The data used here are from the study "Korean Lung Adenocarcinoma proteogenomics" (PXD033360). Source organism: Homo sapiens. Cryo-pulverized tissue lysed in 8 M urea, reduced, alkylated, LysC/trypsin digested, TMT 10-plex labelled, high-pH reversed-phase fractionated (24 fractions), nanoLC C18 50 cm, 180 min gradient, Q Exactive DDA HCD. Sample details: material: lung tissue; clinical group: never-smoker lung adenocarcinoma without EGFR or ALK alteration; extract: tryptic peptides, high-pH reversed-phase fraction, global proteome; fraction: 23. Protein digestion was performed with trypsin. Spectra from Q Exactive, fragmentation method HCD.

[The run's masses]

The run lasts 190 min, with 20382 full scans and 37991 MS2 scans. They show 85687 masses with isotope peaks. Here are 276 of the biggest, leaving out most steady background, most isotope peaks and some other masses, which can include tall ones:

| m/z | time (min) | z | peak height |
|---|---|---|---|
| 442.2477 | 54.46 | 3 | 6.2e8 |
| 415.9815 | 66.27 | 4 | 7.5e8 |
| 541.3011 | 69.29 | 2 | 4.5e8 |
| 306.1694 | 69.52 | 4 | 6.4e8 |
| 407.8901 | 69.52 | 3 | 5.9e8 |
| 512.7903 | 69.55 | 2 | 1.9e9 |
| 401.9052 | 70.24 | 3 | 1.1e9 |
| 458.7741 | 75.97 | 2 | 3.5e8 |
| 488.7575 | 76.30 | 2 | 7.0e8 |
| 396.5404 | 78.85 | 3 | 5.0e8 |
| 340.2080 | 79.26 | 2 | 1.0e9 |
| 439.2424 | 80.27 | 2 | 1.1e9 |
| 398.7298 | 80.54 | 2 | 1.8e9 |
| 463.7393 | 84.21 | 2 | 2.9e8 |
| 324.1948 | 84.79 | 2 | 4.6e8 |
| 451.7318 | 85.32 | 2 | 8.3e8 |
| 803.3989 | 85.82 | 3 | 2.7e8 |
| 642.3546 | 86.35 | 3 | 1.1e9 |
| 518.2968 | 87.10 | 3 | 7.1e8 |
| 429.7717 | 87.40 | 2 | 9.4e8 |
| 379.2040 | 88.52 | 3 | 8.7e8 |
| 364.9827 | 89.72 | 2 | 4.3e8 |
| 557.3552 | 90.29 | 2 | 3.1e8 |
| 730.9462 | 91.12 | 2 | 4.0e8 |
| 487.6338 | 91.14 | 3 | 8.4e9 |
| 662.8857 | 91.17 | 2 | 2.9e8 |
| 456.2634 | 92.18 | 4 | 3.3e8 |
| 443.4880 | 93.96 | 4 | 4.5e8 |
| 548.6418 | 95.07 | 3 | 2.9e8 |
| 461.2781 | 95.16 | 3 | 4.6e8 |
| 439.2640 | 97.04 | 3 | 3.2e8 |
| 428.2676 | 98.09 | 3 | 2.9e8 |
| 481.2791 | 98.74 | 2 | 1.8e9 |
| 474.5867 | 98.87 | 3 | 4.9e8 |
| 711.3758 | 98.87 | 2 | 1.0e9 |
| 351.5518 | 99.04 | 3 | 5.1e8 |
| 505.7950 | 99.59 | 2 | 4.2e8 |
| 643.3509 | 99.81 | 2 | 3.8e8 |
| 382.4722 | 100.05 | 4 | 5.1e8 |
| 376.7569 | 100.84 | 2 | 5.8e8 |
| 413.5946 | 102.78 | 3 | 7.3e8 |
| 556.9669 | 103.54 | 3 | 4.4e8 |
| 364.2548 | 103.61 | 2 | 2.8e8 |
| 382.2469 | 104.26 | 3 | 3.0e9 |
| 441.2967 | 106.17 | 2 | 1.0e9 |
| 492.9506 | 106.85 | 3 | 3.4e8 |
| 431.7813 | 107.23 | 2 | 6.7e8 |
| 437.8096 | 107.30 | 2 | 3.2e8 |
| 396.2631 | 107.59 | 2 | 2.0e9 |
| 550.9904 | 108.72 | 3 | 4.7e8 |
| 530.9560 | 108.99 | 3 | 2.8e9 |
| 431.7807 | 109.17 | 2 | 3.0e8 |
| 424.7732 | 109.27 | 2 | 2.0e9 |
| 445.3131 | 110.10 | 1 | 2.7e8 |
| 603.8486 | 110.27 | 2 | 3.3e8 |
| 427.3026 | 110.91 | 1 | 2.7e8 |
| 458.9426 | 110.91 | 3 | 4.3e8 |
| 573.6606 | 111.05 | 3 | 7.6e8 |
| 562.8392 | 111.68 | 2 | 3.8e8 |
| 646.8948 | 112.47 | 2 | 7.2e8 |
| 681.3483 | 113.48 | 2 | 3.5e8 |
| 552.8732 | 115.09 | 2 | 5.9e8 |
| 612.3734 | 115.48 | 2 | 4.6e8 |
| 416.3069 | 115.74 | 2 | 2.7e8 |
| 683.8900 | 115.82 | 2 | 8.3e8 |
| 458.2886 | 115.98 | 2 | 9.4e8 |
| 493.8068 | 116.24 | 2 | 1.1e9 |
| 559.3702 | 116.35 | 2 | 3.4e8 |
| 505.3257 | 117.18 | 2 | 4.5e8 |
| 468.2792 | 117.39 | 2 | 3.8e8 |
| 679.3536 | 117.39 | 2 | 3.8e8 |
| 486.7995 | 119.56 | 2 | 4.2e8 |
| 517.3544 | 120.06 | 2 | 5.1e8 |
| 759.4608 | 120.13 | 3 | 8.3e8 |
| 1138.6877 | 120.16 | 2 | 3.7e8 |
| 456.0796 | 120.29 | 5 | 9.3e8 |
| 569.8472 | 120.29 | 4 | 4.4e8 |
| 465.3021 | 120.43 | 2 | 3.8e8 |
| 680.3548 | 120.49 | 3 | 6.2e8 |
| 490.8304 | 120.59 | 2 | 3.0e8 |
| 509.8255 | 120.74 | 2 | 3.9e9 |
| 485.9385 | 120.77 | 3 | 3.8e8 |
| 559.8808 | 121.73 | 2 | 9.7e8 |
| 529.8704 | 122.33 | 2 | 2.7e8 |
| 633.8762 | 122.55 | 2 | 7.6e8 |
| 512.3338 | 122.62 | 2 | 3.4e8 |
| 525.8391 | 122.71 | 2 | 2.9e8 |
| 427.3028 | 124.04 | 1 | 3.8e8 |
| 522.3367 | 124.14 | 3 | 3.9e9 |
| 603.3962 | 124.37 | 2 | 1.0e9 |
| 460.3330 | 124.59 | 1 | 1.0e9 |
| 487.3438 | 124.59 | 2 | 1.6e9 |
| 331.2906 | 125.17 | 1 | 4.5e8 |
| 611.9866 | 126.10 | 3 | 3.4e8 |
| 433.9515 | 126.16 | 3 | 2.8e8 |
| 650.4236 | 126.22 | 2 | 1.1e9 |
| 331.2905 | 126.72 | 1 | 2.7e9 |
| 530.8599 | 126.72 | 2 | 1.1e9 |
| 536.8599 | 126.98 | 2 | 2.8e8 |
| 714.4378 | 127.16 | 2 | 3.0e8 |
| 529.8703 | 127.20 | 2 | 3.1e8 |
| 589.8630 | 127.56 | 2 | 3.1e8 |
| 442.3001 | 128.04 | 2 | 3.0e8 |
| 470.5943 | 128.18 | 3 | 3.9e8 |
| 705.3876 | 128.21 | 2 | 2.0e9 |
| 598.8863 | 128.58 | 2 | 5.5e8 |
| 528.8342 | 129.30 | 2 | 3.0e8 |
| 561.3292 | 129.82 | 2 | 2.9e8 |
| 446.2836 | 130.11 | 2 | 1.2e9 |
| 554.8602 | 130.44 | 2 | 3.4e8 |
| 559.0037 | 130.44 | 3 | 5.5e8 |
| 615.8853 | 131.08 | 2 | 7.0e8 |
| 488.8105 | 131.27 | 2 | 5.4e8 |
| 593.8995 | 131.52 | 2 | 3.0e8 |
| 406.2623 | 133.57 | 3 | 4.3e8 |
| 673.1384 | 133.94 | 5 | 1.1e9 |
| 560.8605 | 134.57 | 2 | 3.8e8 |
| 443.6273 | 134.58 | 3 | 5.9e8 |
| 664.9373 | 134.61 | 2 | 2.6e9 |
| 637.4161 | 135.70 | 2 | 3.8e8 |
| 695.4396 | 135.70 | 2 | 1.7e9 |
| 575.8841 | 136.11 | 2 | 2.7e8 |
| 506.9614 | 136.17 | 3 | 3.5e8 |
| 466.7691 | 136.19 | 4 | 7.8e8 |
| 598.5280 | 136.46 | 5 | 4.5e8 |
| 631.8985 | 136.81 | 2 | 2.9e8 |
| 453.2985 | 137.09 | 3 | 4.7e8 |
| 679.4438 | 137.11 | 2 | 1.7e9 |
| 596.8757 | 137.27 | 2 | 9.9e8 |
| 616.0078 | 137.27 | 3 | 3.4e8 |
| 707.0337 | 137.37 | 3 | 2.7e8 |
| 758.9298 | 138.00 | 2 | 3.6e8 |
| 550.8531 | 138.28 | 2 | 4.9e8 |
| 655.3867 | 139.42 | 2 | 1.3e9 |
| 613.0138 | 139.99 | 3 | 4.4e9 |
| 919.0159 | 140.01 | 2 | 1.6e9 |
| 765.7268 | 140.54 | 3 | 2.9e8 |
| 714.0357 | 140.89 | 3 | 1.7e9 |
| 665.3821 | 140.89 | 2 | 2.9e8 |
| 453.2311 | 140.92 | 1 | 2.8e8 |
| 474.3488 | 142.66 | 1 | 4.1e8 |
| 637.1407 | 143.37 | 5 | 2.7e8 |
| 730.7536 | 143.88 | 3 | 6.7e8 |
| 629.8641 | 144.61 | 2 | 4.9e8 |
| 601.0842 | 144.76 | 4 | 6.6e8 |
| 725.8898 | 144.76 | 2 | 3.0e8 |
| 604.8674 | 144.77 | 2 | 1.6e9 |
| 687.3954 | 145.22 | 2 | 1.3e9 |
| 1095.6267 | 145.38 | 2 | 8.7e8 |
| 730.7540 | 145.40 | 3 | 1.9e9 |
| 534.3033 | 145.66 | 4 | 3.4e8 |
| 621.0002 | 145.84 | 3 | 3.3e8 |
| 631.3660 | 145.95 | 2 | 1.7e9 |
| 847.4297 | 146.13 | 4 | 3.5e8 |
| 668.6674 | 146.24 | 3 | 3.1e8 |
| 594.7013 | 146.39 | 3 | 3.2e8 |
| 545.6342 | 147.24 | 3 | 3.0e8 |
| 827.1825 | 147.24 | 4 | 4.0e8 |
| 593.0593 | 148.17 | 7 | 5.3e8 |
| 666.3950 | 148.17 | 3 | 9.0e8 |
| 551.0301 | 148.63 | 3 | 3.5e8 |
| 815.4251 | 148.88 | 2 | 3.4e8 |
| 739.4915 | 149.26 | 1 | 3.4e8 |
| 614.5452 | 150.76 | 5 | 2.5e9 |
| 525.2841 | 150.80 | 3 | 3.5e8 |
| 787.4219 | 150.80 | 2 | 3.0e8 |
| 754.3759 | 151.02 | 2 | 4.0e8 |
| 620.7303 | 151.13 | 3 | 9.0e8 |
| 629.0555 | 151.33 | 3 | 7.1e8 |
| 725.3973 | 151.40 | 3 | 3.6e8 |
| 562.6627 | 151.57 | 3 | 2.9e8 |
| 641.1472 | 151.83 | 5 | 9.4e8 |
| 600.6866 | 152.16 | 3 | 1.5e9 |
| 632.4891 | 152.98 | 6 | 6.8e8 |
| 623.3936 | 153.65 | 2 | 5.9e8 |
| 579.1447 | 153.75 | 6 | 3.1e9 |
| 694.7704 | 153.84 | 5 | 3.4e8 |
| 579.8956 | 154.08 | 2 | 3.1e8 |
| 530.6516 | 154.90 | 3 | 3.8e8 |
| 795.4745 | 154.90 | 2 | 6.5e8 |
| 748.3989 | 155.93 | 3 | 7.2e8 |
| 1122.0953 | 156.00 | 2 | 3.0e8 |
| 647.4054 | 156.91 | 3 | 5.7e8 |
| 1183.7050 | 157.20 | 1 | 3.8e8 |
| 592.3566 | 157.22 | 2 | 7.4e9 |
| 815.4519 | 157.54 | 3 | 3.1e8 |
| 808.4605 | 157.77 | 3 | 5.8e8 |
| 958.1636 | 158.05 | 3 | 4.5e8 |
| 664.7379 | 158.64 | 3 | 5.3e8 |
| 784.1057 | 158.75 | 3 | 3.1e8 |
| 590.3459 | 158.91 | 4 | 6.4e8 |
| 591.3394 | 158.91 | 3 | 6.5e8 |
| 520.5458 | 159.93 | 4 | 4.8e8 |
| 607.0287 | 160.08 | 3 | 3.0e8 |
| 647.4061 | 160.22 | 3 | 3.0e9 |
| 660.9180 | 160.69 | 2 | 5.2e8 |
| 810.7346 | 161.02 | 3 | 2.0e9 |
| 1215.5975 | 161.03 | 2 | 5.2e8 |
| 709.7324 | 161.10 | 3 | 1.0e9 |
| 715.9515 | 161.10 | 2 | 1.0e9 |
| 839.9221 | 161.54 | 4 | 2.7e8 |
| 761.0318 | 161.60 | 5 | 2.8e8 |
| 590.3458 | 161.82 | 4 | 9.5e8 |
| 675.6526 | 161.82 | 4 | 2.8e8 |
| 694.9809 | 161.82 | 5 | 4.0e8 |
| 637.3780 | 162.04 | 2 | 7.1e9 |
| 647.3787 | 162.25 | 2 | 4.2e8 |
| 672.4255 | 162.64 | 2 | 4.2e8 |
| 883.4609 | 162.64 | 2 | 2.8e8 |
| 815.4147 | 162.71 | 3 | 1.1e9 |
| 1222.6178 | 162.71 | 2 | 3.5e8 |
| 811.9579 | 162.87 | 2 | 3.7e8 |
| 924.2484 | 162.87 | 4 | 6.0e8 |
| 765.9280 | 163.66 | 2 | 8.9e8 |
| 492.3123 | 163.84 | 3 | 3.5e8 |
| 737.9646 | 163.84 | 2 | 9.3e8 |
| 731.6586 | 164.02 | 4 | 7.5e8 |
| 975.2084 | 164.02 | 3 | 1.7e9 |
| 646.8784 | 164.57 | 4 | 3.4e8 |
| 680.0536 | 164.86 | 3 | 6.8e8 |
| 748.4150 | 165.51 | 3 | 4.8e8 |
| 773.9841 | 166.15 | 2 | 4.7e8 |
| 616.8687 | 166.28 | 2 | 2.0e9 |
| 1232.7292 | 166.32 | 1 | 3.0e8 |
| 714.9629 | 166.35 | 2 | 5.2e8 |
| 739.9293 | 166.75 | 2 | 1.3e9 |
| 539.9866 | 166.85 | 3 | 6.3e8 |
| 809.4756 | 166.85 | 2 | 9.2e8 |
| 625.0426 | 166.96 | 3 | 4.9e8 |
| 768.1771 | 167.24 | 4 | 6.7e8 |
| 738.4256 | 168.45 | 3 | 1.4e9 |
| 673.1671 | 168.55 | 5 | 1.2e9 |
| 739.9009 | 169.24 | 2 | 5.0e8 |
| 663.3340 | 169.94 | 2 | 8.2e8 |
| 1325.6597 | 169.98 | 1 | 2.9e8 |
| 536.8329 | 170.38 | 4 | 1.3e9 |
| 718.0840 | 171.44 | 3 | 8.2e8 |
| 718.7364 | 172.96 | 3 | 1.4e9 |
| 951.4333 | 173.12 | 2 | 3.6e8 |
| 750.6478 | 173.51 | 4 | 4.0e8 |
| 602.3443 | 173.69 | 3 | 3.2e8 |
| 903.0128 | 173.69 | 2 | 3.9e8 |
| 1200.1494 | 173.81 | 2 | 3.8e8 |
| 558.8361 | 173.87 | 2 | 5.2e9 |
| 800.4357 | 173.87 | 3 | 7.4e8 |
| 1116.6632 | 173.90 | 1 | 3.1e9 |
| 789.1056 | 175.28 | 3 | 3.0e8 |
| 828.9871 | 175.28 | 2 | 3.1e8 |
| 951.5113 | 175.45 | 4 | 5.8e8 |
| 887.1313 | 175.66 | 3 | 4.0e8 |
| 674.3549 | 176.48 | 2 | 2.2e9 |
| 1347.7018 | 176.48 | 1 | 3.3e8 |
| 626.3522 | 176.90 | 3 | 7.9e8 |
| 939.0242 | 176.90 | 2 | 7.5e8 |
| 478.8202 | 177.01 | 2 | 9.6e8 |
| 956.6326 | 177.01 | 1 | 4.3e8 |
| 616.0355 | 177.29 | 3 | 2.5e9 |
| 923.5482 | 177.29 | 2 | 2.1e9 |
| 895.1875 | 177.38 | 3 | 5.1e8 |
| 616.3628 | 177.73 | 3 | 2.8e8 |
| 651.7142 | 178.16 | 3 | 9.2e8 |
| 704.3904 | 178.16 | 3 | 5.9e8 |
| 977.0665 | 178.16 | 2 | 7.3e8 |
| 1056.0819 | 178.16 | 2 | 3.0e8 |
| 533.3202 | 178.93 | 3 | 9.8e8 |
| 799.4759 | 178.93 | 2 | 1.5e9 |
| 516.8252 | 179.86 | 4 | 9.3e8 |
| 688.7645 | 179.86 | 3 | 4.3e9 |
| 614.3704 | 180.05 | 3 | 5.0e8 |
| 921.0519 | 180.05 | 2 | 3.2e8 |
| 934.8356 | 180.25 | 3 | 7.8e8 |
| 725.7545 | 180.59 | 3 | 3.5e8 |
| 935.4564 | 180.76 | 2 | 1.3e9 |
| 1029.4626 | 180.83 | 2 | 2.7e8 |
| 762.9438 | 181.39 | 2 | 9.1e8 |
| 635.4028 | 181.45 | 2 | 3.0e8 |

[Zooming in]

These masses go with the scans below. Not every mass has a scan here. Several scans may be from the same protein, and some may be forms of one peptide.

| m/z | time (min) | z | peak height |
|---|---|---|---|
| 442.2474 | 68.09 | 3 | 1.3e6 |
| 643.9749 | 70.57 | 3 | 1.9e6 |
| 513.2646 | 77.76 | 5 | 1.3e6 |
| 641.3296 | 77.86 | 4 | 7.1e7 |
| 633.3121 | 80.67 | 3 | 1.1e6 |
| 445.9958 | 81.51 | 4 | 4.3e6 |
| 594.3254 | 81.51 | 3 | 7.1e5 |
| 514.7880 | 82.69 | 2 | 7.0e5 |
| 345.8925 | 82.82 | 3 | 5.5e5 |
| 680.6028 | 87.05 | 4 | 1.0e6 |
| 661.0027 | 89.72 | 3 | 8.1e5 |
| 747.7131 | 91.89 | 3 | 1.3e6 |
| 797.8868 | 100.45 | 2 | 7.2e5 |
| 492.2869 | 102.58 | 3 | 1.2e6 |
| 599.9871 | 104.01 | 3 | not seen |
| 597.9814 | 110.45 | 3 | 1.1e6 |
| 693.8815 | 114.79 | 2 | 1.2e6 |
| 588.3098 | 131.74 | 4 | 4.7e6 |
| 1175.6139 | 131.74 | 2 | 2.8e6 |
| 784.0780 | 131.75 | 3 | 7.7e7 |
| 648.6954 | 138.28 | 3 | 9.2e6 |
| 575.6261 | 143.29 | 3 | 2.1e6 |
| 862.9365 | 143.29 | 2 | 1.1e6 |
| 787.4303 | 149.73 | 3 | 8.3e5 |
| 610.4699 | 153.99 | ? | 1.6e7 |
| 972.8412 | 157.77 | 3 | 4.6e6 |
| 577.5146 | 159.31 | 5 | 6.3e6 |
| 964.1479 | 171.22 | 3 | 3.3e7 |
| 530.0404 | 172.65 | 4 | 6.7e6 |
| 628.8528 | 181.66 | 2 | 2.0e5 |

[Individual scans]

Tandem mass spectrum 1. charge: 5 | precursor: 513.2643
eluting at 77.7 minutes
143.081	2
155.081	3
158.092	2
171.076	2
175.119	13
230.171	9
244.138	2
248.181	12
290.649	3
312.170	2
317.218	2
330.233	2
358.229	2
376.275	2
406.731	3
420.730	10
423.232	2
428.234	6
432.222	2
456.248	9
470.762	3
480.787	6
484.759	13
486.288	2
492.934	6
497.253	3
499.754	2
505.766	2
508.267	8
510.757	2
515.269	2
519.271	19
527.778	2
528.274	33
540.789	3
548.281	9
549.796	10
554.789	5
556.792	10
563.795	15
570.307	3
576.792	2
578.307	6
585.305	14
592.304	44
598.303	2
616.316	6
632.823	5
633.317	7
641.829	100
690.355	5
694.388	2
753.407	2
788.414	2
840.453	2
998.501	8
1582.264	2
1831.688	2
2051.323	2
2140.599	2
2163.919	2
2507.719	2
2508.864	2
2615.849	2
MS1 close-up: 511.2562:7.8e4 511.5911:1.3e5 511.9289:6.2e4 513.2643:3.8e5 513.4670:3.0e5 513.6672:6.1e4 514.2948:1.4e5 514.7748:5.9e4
Peak annotations:
y1: 175.119
y4: 432.222
y8^2: 423.232
y10^2: 508.267
y11^2: 556.792
y12^2: 585.305
y13^2: 641.829
y14^2: 690.355
b6: 840.453
b6^2: 420.730
b7^2: 456.248
b8^2: 484.759
b9^2: 528.274
b10^2: 563.795
b11^2: 592.304
y1-NH3: 158.092
y2-H2O: 244.138
y10-NH3: 998.501
y10-NH3^2: 499.754
y11-NH3^2: 548.281
y12-NH3^2: 576.792
y13-H2O^2: 632.823
y13-NH3^2: 633.317
b5-NH3: 694.388
b9-H2O^2: 519.271
b10-H2O^2: 554.789
int(P(+15.99)G-CO): 143.081
int(GP): 155.081
int(P(+15.99)G): 171.076
intact tag: 230.171
Best hit: (+229.16)-RGPNGEAGSAGPP(+15.99)GPP(+15.99)GLRGSP(+15.99)GSR (75%)

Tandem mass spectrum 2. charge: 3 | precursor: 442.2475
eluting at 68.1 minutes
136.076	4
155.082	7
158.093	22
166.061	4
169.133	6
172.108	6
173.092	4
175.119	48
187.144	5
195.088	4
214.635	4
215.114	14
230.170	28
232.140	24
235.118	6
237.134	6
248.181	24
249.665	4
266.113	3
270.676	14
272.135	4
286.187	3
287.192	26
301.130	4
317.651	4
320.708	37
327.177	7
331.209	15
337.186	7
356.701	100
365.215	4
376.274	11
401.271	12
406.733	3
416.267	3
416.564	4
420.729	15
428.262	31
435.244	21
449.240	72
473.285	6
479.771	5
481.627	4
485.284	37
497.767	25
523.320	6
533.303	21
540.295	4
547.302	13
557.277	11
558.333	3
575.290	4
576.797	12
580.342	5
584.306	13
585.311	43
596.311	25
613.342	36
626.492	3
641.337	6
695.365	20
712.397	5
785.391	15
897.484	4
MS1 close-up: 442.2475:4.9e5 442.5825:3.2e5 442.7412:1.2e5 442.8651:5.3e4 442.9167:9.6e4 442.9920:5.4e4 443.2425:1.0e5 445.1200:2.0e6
Peak annotations:
y1: 175.119
y2: 232.140
y3: 331.209
y4: 428.262
y4^2: 214.635
y5: 485.284
y6: 613.342
y8: 785.391
b1: 287.192
b3^2: 270.676
b5: 712.397
b5^2: 356.701
b6^2: 420.729
b7^2: 449.240
b8^2: 497.767
b9^2: 547.302
y1-NH3: 158.093
y2-NH3: 215.114
y6-NH3: 596.311
b3-NH3: 523.320
b4-NH3: 580.342
b5-NH3: 695.365
int(GP): 155.082
intact tag: 230.170
Best hit: (+229.16)-GPRGDQGPVGR (99%)

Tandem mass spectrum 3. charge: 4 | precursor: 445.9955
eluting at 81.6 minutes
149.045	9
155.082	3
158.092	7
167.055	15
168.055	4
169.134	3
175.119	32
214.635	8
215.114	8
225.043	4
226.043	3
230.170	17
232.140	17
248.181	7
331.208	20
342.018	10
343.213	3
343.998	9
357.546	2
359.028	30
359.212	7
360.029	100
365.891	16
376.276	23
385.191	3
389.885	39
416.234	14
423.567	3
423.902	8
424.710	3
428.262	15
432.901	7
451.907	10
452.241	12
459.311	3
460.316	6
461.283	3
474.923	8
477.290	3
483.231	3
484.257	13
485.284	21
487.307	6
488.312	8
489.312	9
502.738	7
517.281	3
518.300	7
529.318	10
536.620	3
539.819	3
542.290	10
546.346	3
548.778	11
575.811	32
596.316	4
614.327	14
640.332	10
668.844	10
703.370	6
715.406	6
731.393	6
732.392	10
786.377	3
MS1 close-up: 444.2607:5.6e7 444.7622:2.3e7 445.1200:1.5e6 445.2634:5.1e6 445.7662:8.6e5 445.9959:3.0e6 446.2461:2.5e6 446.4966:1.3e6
Compared with scan 2, this peptide measures about 456.23 Da heavier. Shared peaks include that scan's y1, y2, y3, y4, y4^2 and y5.
Peak annotations:
y1: 175.119
y2: 232.140
y3: 331.208
y4: 428.262
y4^2: 214.635
y5: 485.284
y6: 614.327
y8: 786.377
y11^2: 548.778
y14^3: 474.923
b1: 359.212
b2: 416.234
b3: 529.318
b4^2: 343.213
b9^3: 389.885
b10^3: 432.901
b11^3: 451.907
b12^3: 484.257
b13^3: 517.281
y1-NH3: 158.092
y2-NH3: 215.114
y14-NH3^2: 703.370
b8-NH3^2: 518.300
b9-NH3^2: 575.811
b10-NH3^2: 640.332
b11-NH3^2: 668.844
int(GP): 155.082
intact tag: 230.170
b11^3 isotope: 452.241
Best hit: (+229.16)-EGLRGPRGDQ(+0.98)GPVGR (99%)

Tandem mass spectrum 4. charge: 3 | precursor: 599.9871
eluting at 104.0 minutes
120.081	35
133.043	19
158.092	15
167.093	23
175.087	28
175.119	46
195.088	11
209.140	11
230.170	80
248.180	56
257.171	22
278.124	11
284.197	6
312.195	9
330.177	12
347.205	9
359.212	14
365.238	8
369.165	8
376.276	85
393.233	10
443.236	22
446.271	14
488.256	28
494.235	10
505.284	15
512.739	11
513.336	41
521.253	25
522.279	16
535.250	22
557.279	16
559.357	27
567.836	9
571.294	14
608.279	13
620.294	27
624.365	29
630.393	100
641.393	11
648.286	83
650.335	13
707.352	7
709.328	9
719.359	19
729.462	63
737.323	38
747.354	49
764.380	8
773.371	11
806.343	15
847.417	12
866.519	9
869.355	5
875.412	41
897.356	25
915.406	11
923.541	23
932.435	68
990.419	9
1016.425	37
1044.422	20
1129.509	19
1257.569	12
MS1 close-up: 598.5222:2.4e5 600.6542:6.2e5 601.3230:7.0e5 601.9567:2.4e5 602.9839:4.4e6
Peak annotations:
y1: 175.119
y3: 347.205
y4: 446.271
y5: 559.357
y6: 630.393
y7: 729.462
y7^2: 365.238
y8: 866.519
y9: 923.541
b1: 359.212
b2: 488.256
b3: 648.286
b4: 747.354
b5: 875.412
b6: 932.435
b7^2: 535.250
y1-NH3: 158.092
y3-NH3: 330.177
b6-NH3: 915.406
a4: 719.359
a5: 847.417
int(GH-CO): 167.093
int(GH): 195.088
int(VAI): 284.197
C(cam) immonium: 133.043
intact tag: 230.170
Best hit: (+229.16)-EEC(+57.02)VQGHVAIVTAR (99%)

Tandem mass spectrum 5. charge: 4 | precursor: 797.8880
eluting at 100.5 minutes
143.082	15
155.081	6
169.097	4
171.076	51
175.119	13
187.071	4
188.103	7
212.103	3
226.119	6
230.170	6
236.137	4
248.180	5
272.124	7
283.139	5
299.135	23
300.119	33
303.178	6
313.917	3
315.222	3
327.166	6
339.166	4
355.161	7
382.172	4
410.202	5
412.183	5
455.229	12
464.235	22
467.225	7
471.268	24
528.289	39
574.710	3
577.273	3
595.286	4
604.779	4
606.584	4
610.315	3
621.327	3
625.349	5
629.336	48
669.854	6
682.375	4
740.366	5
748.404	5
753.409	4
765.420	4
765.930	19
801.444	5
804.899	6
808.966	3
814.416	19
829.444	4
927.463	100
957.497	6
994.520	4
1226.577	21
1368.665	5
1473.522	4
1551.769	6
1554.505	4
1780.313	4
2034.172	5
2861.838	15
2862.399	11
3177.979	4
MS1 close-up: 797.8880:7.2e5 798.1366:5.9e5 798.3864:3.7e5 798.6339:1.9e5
Peak annotations:
y1: 175.119
y3: 303.178
y5: 471.268
y5^2: 236.137
y6: 528.289
y7: 629.336
y9: 814.416
y10: 927.463
y10^2: 464.235
y13: 1226.577
b5: 625.349
b7: 753.409
b10: 994.520
b15: 1551.769
y8-NH3: 740.366
y10-H2O^2: 455.229
int(AA): 143.082
int(GP): 155.081
int(PA): 169.097
int(P(+15.99)G): 171.076
int(GE): 187.071
int(PQ): 226.119
int(GPQ): 283.139
int(P(+15.99)GQ): 299.135
int(GEP(+15.99)): 300.119
int(TGPA): 327.166
int(PP(+15.99)GA): 339.166
int(PAGE): 355.161
int(PP(+15.99)GAA): 410.202
int(PP(+15.99)GAAG): 467.225
intact tag: 230.170
Best hit: (+229.16)-GPP(+15.99)GAAGAP(+15.99)GPQGFQGPAGEP(+15.99)GEP(+15.99)GQTGPAGAR (35%)

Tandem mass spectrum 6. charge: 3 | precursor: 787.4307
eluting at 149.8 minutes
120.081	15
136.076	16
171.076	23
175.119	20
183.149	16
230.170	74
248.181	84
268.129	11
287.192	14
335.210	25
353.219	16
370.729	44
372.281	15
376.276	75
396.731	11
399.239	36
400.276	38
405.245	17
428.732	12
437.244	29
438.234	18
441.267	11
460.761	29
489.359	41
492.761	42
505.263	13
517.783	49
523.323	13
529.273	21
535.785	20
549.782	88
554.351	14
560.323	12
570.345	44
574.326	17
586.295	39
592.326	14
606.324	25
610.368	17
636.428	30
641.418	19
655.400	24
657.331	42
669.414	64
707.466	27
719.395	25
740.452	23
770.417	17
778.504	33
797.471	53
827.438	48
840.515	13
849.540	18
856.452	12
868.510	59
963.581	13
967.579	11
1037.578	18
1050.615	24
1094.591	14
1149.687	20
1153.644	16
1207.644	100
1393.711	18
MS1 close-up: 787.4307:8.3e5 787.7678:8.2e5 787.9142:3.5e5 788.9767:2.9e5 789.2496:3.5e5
Peak annotations:
y1: 175.119
y5: 529.273
y6: 586.295
y7: 657.331
y8: 770.417
y9: 827.438
y11: 1037.578
y12: 1094.591
y13: 1207.644
y15: 1393.711
b1: 287.192
b2: 400.276
b4: 570.345
b5: 669.414
b6: 740.452
b7: 797.471
b8: 868.510
b9: 967.579
b11: 1153.644
a2: 372.281
a5: 641.418
a8: 840.515
int(P(+15.99)GP): 268.129
int(P(+15.99)GPLG): 438.234
intact tag: 230.170
Best hit: (+229.16)-GLP(+15.99)GVAGAVGEP(+15.99)GPLGIAGP(+15.99)P(+15.99)GAR (70%)

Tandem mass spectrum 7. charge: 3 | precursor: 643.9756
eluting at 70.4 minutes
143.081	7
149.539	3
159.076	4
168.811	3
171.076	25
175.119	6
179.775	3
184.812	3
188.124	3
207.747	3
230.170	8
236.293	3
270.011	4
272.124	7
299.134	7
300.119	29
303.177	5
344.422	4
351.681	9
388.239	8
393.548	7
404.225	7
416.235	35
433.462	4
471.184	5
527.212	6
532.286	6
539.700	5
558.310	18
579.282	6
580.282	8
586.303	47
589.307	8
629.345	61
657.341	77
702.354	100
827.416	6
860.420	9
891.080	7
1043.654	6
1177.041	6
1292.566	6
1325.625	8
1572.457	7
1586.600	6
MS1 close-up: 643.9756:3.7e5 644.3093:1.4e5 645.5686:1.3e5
Peak annotations:
y1: 175.119
y3: 303.177
y4: 404.225
y5: 532.286
y6: 589.307
y7: 702.354
y7^2: 351.681
y9: 860.420
b2: 416.235
b4: 586.303
b5: 657.341
b7: 827.416
a2: 388.239
a4: 558.310
a5: 629.345
int(P(+15.99)G-CO): 143.081
int(GT): 159.076
int(P(+15.99)G): 171.076
int(GTP(+15.99)): 272.124
int(P(+15.99)GQ): 299.134
int(EP(+15.99)G): 300.119
int(P(+15.99)GENG): 471.184
intact tag: 230.170
Best hit: (+229.16)-GEP(+15.99)GAP(+15.99)GENGTP(+15.99)GQTGAR (75%)

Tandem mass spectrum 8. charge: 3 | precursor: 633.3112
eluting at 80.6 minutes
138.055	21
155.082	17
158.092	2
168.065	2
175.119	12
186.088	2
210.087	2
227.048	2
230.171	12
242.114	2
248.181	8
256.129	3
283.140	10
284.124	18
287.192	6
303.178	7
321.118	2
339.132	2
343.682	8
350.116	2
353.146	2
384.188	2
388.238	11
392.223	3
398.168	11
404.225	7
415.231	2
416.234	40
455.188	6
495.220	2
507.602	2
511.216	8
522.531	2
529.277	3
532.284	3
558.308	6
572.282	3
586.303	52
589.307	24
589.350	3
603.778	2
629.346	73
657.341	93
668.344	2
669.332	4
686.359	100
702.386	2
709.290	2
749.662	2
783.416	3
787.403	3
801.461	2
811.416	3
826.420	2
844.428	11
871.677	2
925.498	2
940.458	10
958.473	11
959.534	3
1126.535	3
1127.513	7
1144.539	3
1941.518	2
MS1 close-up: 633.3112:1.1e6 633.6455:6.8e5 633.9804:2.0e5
Peak annotations:
y1: 175.119
y3: 303.178
y4: 404.225
y5: 532.284
y6: 589.307
y7: 686.359
y7^2: 343.682
y8: 787.403
y9: 844.428
y10: 958.473
y12: 1144.539
b1: 287.192
b2: 416.234
b3: 529.277
b4: 586.303
b5: 657.341
b7: 811.416
b8: 940.458
y1-NH3: 158.092
y6-NH3: 572.282
y7-H2O: 668.344
y7-NH3: 669.332
y9-H2O: 826.420
y12-NH3: 1127.513
a2: 388.238
a4: 558.308
a5: 629.346
a7: 783.416
int(PG): 155.082
int(GQ): 186.088
int(P(+15.99)GA): 242.114
int(GTP): 256.129
int(PGQ): 283.140
int(PGE): 284.124
int(TPGQ): 384.188
int(PGEN): 398.168
int(PGENG): 455.188
intact tag: 230.171
Best hit: (+229.16)-GEP(+15.99)GAPGENGTPGQTGAR (90%)

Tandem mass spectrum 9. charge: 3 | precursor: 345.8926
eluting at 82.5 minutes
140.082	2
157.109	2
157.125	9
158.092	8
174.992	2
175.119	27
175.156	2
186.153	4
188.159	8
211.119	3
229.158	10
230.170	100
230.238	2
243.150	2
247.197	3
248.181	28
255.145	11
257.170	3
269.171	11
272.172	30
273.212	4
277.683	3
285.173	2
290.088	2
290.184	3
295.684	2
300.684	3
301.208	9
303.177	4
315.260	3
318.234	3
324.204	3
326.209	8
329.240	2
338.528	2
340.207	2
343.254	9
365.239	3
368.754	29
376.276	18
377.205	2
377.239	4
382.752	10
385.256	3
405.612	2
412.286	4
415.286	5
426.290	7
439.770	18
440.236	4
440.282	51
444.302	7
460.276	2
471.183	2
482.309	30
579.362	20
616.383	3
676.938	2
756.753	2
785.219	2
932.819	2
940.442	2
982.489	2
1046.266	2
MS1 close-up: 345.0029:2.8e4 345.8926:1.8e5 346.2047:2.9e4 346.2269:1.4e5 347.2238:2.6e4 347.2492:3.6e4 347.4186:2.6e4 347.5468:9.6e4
Peak annotations:
y1: 175.119
y2: 272.172
y3: 385.256
y4: 482.309
y5: 579.362
y5^2: 290.184
b1: 301.208
b2^2: 229.158
b3^2: 277.683
b4^2: 326.209
b5^2: 382.752
y1-H2O: 157.109
y1-NH3: 158.092
y2-NH3: 255.145
b2-NH3: 440.282
b3-NH3^2: 269.171
a1: 273.212
intact tag: 230.170
Best hit: (+229.16)-ARPPLPR (90%)

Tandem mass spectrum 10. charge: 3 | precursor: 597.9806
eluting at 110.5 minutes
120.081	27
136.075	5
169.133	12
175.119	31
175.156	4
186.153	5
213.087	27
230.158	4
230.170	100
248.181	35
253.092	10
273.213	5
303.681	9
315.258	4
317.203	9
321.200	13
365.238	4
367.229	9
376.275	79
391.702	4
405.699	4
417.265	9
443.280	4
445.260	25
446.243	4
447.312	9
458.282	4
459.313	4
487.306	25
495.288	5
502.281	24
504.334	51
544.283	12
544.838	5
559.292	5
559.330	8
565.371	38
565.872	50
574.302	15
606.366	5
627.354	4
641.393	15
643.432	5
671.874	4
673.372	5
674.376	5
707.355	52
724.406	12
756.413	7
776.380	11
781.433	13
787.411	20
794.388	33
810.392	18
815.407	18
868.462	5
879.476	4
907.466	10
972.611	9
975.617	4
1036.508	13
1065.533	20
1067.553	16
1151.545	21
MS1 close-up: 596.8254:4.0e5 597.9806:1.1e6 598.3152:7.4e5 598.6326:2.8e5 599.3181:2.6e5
Peak annotations:
y1: 376.275
y2: 504.334
y3: 641.393
y3^2: 321.200
y4: 756.413
b1: 317.203
b2: 445.260
b4: 707.355
b5: 794.388
b6: 907.466
b7: 1036.508
b8: 1151.545
y2-NH3: 487.306
b5-H2O: 776.380
a2: 417.265
a6: 879.476
int(DH): 253.092
F immonium: 120.081
intact tag: 230.170
Best hit: (+229.16)-SQFDSLEDHQK(+229.16) (99%)

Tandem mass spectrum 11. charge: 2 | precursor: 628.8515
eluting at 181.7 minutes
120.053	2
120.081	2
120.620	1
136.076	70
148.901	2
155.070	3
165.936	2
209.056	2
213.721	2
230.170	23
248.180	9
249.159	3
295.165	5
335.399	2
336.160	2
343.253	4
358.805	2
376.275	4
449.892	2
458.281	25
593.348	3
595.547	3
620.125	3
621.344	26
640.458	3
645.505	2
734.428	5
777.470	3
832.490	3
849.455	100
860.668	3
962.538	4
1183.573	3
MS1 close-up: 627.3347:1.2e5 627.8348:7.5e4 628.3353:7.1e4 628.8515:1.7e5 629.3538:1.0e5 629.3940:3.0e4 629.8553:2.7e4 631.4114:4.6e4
Peak annotations:
y2: 295.165
b1: 343.253
b2: 458.281
b3: 621.344
b4: 734.428
b5: 849.455
b6: 962.538
a3: 593.348
Y immonium: 136.076
intact tag: 230.170
Best hit: (+229.16)-LDYLDLYL (99%)

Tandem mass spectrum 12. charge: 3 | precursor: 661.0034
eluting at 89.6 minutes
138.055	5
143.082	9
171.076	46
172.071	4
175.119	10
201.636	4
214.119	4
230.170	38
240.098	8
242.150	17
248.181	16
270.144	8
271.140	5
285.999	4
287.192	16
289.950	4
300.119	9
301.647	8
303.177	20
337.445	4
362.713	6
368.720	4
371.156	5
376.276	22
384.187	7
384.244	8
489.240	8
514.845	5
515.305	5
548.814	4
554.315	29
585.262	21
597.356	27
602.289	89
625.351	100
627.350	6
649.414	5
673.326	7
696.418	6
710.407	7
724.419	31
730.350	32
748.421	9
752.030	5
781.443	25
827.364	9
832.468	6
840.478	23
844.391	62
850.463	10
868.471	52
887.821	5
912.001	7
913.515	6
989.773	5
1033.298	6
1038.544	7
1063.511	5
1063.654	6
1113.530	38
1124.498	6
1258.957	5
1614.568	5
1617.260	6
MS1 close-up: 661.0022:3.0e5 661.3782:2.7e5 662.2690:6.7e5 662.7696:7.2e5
Peak annotations:
y1: 175.119
y3: 303.177
y5: 489.240
y6: 602.289
y6^2: 301.647
y7: 673.326
y8: 730.350
y9: 844.391
y12: 1113.530
b1: 287.192
b2: 384.244
b4: 554.315
b5: 625.351
b6: 724.419
b7: 781.443
b8: 868.471
b10: 1038.544
y6-NH3: 585.262
y9-NH3: 827.364
b8-H2O: 850.463
a5: 597.356
a8: 840.478
int(P(+15.99)G-CO): 143.082
int(P(+15.99)G): 171.076
int(NG): 172.071
int(VN): 214.119
int(P(+15.99)GV): 270.144
int(GVN): 271.140
int(P(+15.99)GE): 300.119
int(AP(+15.99)GE): 371.156
int(P(+15.99)GVN): 384.187
intact tag: 230.170
Best hit: (+229.16)-GPP(+15.99)GAVGSP(+15.99)GVNGAP(+15.99)GEAGR (75%)

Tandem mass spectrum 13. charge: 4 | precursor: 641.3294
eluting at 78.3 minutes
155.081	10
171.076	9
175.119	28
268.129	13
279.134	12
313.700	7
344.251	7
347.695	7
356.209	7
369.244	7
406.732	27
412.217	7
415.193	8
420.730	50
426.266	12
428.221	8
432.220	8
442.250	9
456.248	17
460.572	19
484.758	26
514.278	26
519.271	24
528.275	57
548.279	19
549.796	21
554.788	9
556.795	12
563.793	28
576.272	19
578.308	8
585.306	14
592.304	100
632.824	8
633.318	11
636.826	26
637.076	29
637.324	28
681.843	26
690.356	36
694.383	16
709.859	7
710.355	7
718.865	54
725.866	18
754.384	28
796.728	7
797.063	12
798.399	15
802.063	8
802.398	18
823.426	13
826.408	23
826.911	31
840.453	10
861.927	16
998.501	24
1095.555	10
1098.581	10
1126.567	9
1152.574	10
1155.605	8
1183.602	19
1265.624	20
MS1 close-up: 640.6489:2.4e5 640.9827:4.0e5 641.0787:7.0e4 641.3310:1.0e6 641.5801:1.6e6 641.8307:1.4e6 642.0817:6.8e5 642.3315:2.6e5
Peak annotations:
y1: 175.119
y4: 432.220
y6: 576.272
y11^2: 556.795
y12^2: 585.306
y13^3: 428.221
y14^2: 690.356
y14^3: 460.572
y15^2: 718.865
y16^2: 754.384
y18^2: 826.408
y19^2: 861.927
b5^2: 356.209
b6: 840.453
b6^2: 420.730
b7^2: 456.248
b8^2: 484.758
b9^2: 528.275
b10^2: 563.793
b11: 1183.602
b11^2: 592.304
b14^2: 725.866
b24^3: 796.728
y4-NH3: 415.193
y10-NH3: 998.501
y11-NH3: 1095.555
y11-NH3^2: 548.279
y12-NH3: 1152.574
y13-NH3: 1265.624
y13-H2O^2: 632.824
y13-NH3^2: 633.318
y14-NH3^2: 681.843
y15-H2O^2: 709.859
y15-NH3^2: 710.355
b2-NH3: 426.266
b5-NH3: 694.383
b5-NH3^2: 347.695
b6-NH3: 823.426
b6-NH3^2: 412.217
b9-H2O^2: 519.271
b10-H2O^2: 554.788
a11: 1155.605
p-H2O^4: 636.826
p-NH3^4: 637.076
int(GP): 155.081
int(P(+15.99)G): 171.076
int(GPP(+15.99)): 268.129
p-NH3^4 isotope: 637.324
b24^3 isotope: 797.063
y18^2 isotope: 826.911
Best hit: (+229.16)-RGPNGEAGSAGPP(+15.99)GPP(+15.99)GLRGSP(+15.99)GSR (75%)

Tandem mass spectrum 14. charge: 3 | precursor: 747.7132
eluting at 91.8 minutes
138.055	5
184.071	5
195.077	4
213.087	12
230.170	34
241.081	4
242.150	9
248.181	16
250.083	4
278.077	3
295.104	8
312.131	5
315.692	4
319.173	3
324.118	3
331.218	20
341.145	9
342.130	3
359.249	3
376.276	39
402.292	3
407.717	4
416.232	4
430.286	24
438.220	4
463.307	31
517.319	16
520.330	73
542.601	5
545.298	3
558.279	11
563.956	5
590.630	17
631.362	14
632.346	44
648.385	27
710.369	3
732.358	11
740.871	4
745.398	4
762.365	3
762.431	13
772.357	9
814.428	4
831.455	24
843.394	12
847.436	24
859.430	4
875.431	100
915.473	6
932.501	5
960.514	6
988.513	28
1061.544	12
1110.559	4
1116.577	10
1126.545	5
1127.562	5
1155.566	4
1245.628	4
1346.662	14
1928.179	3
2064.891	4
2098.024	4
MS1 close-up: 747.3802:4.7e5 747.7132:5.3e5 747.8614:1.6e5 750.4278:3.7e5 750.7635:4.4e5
Peak annotations:
y1: 376.276
y2: 463.307
y3: 520.330
y4: 648.385
y5: 762.431
b1: 331.218
b2: 430.286
b3: 517.319
b4: 632.346
b6: 875.431
b7: 988.513
b8: 1116.577
b9: 1245.628
y1-NH3: 359.249
y4-NH3: 631.362
y4-H2O^2: 315.692
y5-NH3: 745.398
y6-H2O: 831.455
y6-H2O^2: 416.232
y7-CH4SO: 932.501
y8-CH4SO: 1061.544
a2: 402.292
a6: 847.436
a7: 960.514
int(LQ): 242.150
intact tag: 230.170
Best hit: (+229.16)-TVSDNELQEM(+15.99)SNQGSK(+229.16) (90%)

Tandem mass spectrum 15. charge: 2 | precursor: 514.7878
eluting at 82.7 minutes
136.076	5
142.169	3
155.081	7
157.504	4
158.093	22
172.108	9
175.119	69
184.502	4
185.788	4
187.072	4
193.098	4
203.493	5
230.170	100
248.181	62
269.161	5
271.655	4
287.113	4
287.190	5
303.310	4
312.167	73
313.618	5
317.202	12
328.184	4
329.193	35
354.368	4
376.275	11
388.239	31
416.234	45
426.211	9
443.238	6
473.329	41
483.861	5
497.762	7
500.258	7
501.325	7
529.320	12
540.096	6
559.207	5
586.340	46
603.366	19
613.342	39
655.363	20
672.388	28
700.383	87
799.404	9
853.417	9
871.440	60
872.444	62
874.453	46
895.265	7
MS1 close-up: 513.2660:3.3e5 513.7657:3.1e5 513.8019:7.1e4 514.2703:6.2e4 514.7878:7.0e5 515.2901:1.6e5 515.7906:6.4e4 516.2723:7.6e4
Peak annotations:
y1: 175.119
y3: 329.193
y4: 443.238
y5: 500.258
y6: 613.342
b1: 287.190
b2: 416.234
b3: 529.320
b4: 586.340
b5: 700.383
y1-NH3: 158.093
y3-NH3: 312.167
y4-NH3: 426.211
a2: 388.239
a3: 501.325
a5: 672.388
int(PG): 155.081
intact tag: 230.170
Best hit: (+229.16)-GEIGNPGR (99%)

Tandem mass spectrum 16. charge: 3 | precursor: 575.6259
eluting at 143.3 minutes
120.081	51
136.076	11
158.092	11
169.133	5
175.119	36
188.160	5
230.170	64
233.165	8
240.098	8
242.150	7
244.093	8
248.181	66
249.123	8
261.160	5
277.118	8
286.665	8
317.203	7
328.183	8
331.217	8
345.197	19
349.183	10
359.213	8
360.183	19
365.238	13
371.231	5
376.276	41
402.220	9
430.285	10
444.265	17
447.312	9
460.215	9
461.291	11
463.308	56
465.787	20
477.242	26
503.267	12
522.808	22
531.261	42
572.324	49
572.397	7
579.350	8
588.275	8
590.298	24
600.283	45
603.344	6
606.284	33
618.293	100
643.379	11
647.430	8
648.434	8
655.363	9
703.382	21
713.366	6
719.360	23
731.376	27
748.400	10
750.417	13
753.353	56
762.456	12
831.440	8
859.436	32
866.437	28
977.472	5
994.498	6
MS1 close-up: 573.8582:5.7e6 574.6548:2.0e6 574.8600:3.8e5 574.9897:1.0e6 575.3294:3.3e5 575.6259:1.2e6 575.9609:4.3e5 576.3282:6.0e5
Peak annotations:
y1: 175.119
y3: 349.183
y4: 477.242
y5: 606.284
y6: 753.353
y7: 866.437
y8: 994.498
b1: 345.197
b2: 402.220
b3: 531.261
b4: 618.293
b5: 731.376
b6: 859.436
y1-NH3: 158.092
y4-NH3: 460.215
y5-H2O: 588.275
y8-NH3: 977.472
b4-H2O: 600.283
b5-H2O: 713.366
a1: 317.203
a3: 503.267
a4: 590.298
a5: 703.382
a6: 831.440
int(LF-CO): 233.165
int(LQ): 242.150
int(FE-CO): 249.123
int(LF): 261.160
int(FE): 277.118
F immonium: 120.081
intact tag: 230.170
Best hit: (+229.16)-DGESLQLFEQSSR (99%)

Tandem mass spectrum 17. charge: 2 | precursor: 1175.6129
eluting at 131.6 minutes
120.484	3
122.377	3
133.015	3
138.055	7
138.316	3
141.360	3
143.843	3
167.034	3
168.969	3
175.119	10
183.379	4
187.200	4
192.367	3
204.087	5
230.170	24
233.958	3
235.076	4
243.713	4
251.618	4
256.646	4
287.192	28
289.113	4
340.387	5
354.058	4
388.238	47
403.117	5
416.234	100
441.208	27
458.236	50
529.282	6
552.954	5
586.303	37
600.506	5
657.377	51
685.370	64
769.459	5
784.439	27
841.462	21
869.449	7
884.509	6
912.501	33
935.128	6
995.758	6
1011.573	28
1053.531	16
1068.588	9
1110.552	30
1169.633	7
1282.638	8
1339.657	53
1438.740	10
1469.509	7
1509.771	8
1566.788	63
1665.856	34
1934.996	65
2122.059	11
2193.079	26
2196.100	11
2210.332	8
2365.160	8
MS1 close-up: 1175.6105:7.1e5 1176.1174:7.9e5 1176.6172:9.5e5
Peak annotations:
y1: 175.119
y4: 458.236
y9: 869.449
y11: 1053.531
y12: 1110.552
y14: 1282.638
y15: 1339.657
y16: 1438.740
y17: 1509.771
y18: 1566.788
y19: 1665.856
y22: 1934.996
b1: 287.192
b2: 416.234
b3: 529.282
b4: 586.303
b5: 685.370
b6: 784.439
b7: 841.462
b8: 912.501
b9: 1011.573
b10: 1068.588
b11: 1169.633
y4-NH3: 441.208
a2: 388.238
a5: 657.377
a8: 884.509
intact tag: 230.170
Best hit: (+229.16)-GEP(+15.99)GVVGAVGTAGPSGPSGLPGER (90%)

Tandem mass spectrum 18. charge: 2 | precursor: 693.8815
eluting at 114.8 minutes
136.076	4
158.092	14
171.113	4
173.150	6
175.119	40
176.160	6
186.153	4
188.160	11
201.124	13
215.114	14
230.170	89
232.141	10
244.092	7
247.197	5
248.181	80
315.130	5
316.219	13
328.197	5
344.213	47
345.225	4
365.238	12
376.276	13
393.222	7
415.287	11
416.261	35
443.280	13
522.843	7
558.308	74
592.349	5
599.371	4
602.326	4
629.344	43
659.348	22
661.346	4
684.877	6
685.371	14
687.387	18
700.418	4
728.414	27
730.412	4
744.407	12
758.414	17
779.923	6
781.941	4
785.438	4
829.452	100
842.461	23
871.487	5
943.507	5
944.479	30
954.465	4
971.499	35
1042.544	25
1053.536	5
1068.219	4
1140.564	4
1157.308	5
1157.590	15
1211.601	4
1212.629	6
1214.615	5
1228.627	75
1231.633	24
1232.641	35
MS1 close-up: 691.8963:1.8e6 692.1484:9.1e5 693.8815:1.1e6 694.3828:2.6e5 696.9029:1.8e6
Peak annotations:
y1: 175.119
y2: 232.141
y3: 345.225
y4: 416.261
y6: 602.326
y7: 659.348
y8: 758.414
y9: 829.452
y10: 944.479
b1: 344.213
b2: 443.280
b3: 558.308
b4: 629.344
b5: 728.414
b6: 785.438
b7: 842.461
b8: 971.499
b9: 1042.544
y1-NH3: 158.092
y2-NH3: 215.114
y3-NH3: 328.197
b8-NH3: 954.465
a1: 316.219
a2: 415.287
a5: 700.418
a8: 943.507
p-H2O^2: 684.877
p-NH3^2: 685.371
int(AV): 171.113
int(GGE): 244.092
int(GGEA): 315.130
intact tag: 230.170
Best hit: (+229.16)-NVDAVGGEALGR (99%)

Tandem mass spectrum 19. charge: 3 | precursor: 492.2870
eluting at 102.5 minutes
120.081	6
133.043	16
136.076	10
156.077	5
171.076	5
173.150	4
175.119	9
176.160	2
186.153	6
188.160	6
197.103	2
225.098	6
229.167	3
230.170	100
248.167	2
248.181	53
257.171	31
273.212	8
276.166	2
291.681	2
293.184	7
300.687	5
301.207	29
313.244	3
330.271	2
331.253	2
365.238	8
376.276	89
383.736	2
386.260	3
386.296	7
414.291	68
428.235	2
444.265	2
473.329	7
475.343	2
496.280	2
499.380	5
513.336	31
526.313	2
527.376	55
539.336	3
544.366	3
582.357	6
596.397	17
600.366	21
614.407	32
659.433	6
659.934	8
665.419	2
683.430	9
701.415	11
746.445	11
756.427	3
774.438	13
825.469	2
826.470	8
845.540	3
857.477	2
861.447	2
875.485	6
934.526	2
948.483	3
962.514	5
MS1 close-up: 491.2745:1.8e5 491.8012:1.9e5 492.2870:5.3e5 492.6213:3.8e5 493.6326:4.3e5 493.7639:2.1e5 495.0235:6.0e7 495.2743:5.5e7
Peak annotations:
y1: 376.276
y2: 513.336
y2^2: 257.171
y3: 600.366
y3^2: 300.687
y4: 701.415
y5: 861.447
y6: 948.483
b1: 301.207
b2: 414.291
b3: 527.376
b4: 614.407
b5: 774.438
b6: 875.485
b7: 962.514
y3-H2O: 582.357
y3-H2O^2: 291.681
b4-H2O: 596.397
b5-H2O: 756.427
b6-H2O: 857.477
a1: 273.212
a2: 386.296
a3: 499.380
a5: 746.445
a7: 934.526
int(SH-CO): 197.103
int(SH): 225.098
C(cam) immonium: 133.043
intact tag: 230.170
Best hit: (+229.16)-ALLSC(+57.02)TSHK(+229.16) (99%)

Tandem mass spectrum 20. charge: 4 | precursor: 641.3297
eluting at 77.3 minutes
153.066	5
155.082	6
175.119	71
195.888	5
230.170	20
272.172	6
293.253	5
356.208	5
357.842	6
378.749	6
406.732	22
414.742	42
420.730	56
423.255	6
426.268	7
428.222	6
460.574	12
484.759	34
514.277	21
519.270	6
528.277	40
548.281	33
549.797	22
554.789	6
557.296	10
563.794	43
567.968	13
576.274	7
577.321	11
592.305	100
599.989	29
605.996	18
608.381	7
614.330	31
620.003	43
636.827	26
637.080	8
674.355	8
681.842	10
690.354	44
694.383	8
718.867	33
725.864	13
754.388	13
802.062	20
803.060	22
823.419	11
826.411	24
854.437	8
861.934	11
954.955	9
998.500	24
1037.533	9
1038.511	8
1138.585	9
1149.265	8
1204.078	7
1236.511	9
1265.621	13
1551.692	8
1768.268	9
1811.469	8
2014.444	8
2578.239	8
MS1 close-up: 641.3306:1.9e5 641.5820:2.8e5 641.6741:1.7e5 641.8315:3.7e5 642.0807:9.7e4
Peak annotations:
y1: 175.119
y6: 576.274
y13^3: 428.222
y14^2: 690.354
y14^3: 460.574
y15^2: 718.867
y16^2: 754.388
y18^2: 826.411
y19^2: 861.934
y21^2: 954.955
b5^2: 356.208
b6^2: 420.730
b8^2: 484.759
b9^2: 528.277
b10^2: 563.794
b11^2: 592.305
b14^2: 725.864
y10-NH3: 998.500
y11-NH3^2: 548.281
y13-NH3: 1265.621
y14-NH3^2: 681.842
b2-NH3: 426.268
b5-NH3: 694.383
b6-NH3: 823.419
b9-H2O: 1037.533
b9-NH3: 1038.511
b9-H2O^2: 519.270
b10-H2O^2: 554.789
p-H2O^4: 636.827
int(GP): 155.082
intact tag: 230.170
p-H2O^4 isotope: 637.080
Best hit: (+229.16)-RGPNGEAGSAGPP(+15.99)GPP(+15.99)GLRGSP(+15.99)GSR (40%)

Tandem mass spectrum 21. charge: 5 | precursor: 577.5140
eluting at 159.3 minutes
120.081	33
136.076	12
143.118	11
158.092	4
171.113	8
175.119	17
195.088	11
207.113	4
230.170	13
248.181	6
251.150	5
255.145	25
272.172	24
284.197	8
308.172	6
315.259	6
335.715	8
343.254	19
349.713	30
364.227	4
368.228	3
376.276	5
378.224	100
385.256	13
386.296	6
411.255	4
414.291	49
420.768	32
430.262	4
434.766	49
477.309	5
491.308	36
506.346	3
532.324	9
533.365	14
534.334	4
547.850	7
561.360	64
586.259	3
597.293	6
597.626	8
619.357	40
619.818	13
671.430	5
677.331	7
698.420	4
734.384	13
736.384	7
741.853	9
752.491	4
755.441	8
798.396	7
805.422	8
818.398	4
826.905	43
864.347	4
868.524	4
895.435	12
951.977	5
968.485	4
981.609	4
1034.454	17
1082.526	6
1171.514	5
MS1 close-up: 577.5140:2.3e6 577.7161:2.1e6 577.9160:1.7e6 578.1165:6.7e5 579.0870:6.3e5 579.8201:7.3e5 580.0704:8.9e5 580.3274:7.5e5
Peak annotations:
y1: 175.119
y2: 272.172
y3: 385.256
y4: 532.324
y5: 619.357
y6: 734.384
y7: 805.422
y8: 968.485
y9: 1082.526
y10^2: 619.818
y11^2: 677.331
y12^2: 741.853
y13^2: 798.396
y14^2: 826.905
y15^2: 895.435
y15^3: 597.293
y16^2: 951.977
b1: 343.254
b2: 414.291
b3: 561.360
b4: 698.420
b4^2: 349.713
b5: 755.441
b5^2: 378.224
b6: 868.524
b6^2: 434.766
b7: 981.609
b7^2: 491.308
b8^2: 547.850
b9^3: 411.255
b10^3: 430.262
y1-NH3: 158.092
y2-NH3: 255.145
y3-NH3: 368.228
y14-NH3^2: 818.398
a1: 315.259
a2: 386.296
a3: 533.365
int(GI-CO): 143.118
int(GI): 171.113
int(HG): 195.088
int(LH): 251.150
int(GIL): 284.197
int(HGI): 308.172
F immonium: 120.081
Y immonium: 136.076
intact tag: 230.170
y15^3 isotope: 597.626
Best hit: (+229.16)-LAFHGILLHGLEDRNYADSFLPR (99%)

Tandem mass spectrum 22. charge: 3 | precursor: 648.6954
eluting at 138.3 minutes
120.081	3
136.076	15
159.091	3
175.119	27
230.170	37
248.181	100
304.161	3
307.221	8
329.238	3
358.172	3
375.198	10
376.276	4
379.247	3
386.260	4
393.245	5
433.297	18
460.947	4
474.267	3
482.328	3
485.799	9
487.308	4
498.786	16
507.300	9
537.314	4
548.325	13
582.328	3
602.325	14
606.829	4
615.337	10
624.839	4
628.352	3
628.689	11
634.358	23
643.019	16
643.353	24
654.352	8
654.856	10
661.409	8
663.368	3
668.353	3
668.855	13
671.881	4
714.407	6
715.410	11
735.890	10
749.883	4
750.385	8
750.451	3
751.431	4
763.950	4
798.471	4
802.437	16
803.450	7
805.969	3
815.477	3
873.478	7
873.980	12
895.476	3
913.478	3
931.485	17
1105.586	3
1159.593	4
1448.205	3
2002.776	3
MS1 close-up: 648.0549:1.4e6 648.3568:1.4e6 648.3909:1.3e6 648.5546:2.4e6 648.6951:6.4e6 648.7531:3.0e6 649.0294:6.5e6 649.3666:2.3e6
Peak annotations:
y1: 175.119
y2: 304.161
y3: 375.198
y4: 474.267
y5: 602.325
y6: 715.410
y7: 802.437
y8: 931.485
y10: 1159.593
b4^2: 393.245
b6^2: 507.300
b8^2: 615.337
b9^2: 671.881
y3-NH3: 358.172
y8-H2O: 913.478
b2-NH3: 482.328
b6-NH3^2: 498.786
b8-NH3^2: 606.829
b9-NH3^2: 663.368
p-NH3^3: 643.019
intact tag: 230.170
p-NH3^3 isotope: 643.353
Best hit: (+229.16)-LRR(+0.98)ELDESLQVAER (80%); or (+229.16)-LR(+0.98)RELDESLQVAER (5%)
The fragments leave the site open.

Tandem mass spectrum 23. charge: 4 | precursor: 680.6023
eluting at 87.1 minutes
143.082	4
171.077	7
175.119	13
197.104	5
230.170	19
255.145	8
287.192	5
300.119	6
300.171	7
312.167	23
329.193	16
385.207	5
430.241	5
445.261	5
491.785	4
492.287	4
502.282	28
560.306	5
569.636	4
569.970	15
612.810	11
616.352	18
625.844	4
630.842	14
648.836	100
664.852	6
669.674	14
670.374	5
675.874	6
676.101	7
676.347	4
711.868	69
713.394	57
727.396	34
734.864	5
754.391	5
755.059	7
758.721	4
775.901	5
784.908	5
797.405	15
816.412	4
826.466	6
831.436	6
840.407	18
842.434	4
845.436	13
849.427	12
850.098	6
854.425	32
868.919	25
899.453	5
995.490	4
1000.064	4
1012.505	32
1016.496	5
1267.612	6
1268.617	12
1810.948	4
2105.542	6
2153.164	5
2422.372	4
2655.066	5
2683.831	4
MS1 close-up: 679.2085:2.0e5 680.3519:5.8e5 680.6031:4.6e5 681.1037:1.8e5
Peak annotations:
y1: 175.119
y3: 329.193
b1: 287.192
b3: 445.261
b4: 502.282
b6: 670.374
b7: 727.396
b8: 826.466
b9^2: 491.785
b12^2: 625.844
b14^2: 711.868
b16^2: 775.901
b17^3: 569.636
y2-NH3: 255.145
y3-NH3: 312.167
b11-NH3^2: 560.306
b17-NH3^2: 845.436
intact tag: 230.170
b9^2 isotope: 492.287
b17^3 isotope: 569.970
Best hit: (+229.16)-GASGPAGVRGPNGDAGRPGEPGLMGPR picked at isotope +3 (99%)

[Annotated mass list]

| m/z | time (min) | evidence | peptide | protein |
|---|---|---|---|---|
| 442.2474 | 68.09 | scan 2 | (+229.16)-GPRGDQGPVGR | COL1A2 |
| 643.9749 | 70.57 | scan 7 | (+229.16)-GEP(+15.99)GAP(+15.99)GENGTP(+15.99)GQTGAR (uncertain) | COL1A2, if the peptide is right |
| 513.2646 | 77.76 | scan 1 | (+229.16)-RGPNGEAGSAGPP(+15.99)GPP(+15.99)GLRGSP(+15.99)GSR (uncertain) | COL1A2, if the peptide is right |
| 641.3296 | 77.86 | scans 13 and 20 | (+229.16)-RGPNGEAGSAGPP(+15.99)GPP(+15.99)GLRGSP(+15.99)GSR (uncertain) | COL1A2, if the peptide is right |
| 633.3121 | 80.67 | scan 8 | (+229.16)-GEP(+15.99)GAPGENGTPGQTGAR | COL1A2 |
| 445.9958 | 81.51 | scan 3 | (+229.16)-EGLRGPRGDQ(+0.98)GPVGR | COL1A2 |
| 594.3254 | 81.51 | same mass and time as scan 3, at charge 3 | (+229.16)-EGLRGPRGDQ(+0.98)GPVGR | COL1A2 |
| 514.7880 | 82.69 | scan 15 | (+229.16)-GEIGNPGR | COL1A2 |
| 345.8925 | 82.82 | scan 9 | (+229.16)-ARPPLPR | - |
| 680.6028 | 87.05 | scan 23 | (+229.16)-GASGPAGVRGPNGDAGRPGEPGLMGPR picked at isotope +3 | COL1A2 |
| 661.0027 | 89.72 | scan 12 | (+229.16)-GPP(+15.99)GAVGSP(+15.99)GVNGAP(+15.99)GEAGR (uncertain) | COL1A2, if the peptide is right |
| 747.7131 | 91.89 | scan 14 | (+229.16)-TVSDNELQEM(+15.99)SNQGSK(+229.16) | CLU |
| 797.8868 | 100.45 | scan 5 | (+229.16)-GPP(+15.99)GAAGAP(+15.99)GPQGFQGPAGEP(+15.99)GEP(+15.99)GQTGPAGAR (only a guess) | COL1A2, if the peptide is right |
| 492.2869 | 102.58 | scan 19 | (+229.16)-ALLSC(+57.02)TSHK(+229.16) | AKR1B1 |
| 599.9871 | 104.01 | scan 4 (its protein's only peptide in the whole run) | (+229.16)-EEC(+57.02)VQGHVAIVTAR | LZTR1 (rests on one peptide) |
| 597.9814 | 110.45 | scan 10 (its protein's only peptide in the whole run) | (+229.16)-SQFDSLEDHQK(+229.16) | DNAJC25 (rests on one peptide) |
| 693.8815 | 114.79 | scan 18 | (+229.16)-NVDAVGGEALGR | HBD (or a close relative) |
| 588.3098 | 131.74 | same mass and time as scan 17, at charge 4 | (+229.16)-GEP(+15.99)GVVGAVGTAGPSGPSGLPGER | COL1A2 |
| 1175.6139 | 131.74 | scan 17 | (+229.16)-GEP(+15.99)GVVGAVGTAGPSGPSGLPGER | COL1A2 |
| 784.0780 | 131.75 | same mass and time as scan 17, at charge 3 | (+229.16)-GEP(+15.99)GVVGAVGTAGPSGPSGLPGER | COL1A2 |
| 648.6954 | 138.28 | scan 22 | (+229.16)-LRR(+0.98)ELDESLQVAER (site uncertain) | CLU |
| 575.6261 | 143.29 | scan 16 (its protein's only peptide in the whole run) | (+229.16)-DGESLQLFEQSSR | FARS2 (rests on one peptide) |
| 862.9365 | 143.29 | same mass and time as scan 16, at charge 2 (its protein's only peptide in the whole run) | (+229.16)-DGESLQLFEQSSR | FARS2 (rests on one peptide) |
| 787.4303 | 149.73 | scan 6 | (+229.16)-GLP(+15.99)GVAGAVGEP(+15.99)GPLGIAGP(+15.99)P(+15.99)GAR (uncertain) | COL1A2, if the peptide is right |
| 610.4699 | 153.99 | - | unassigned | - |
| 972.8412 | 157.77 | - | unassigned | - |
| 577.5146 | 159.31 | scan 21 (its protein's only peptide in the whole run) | (+229.16)-LAFHGILLHGLEDRNYADSFLPR | EEFSEC (rests on one peptide) |
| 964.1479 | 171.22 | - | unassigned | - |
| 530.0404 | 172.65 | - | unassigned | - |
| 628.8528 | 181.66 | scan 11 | (+229.16)-LDYLDLYL | AKR1B1 |

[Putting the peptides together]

- Scans 2, 3, 8, 15, 17 and 23: 6 peptides of Collagen alpha-2(I) chain (COL1A2, P08123). These scans cover residues 199-216, 424-450, 622-645, 664-671 and 816-830 of its 1366 residues. Scans 1, 5, 6, 7, 12, 13 and 20 may belong here too.
- Scans 11 and 19: 2 peptides of Aldo-keto reductase family 1 member B1 (AKR1B1, P15121). These scans cover residues 102-109 and 300-308 of its 316 residues.
- Scans 14 and 22: 2 peptides of Clusterin (CLU, P10909). These scans cover residues 25-40 and 323-336 of its 449 residues.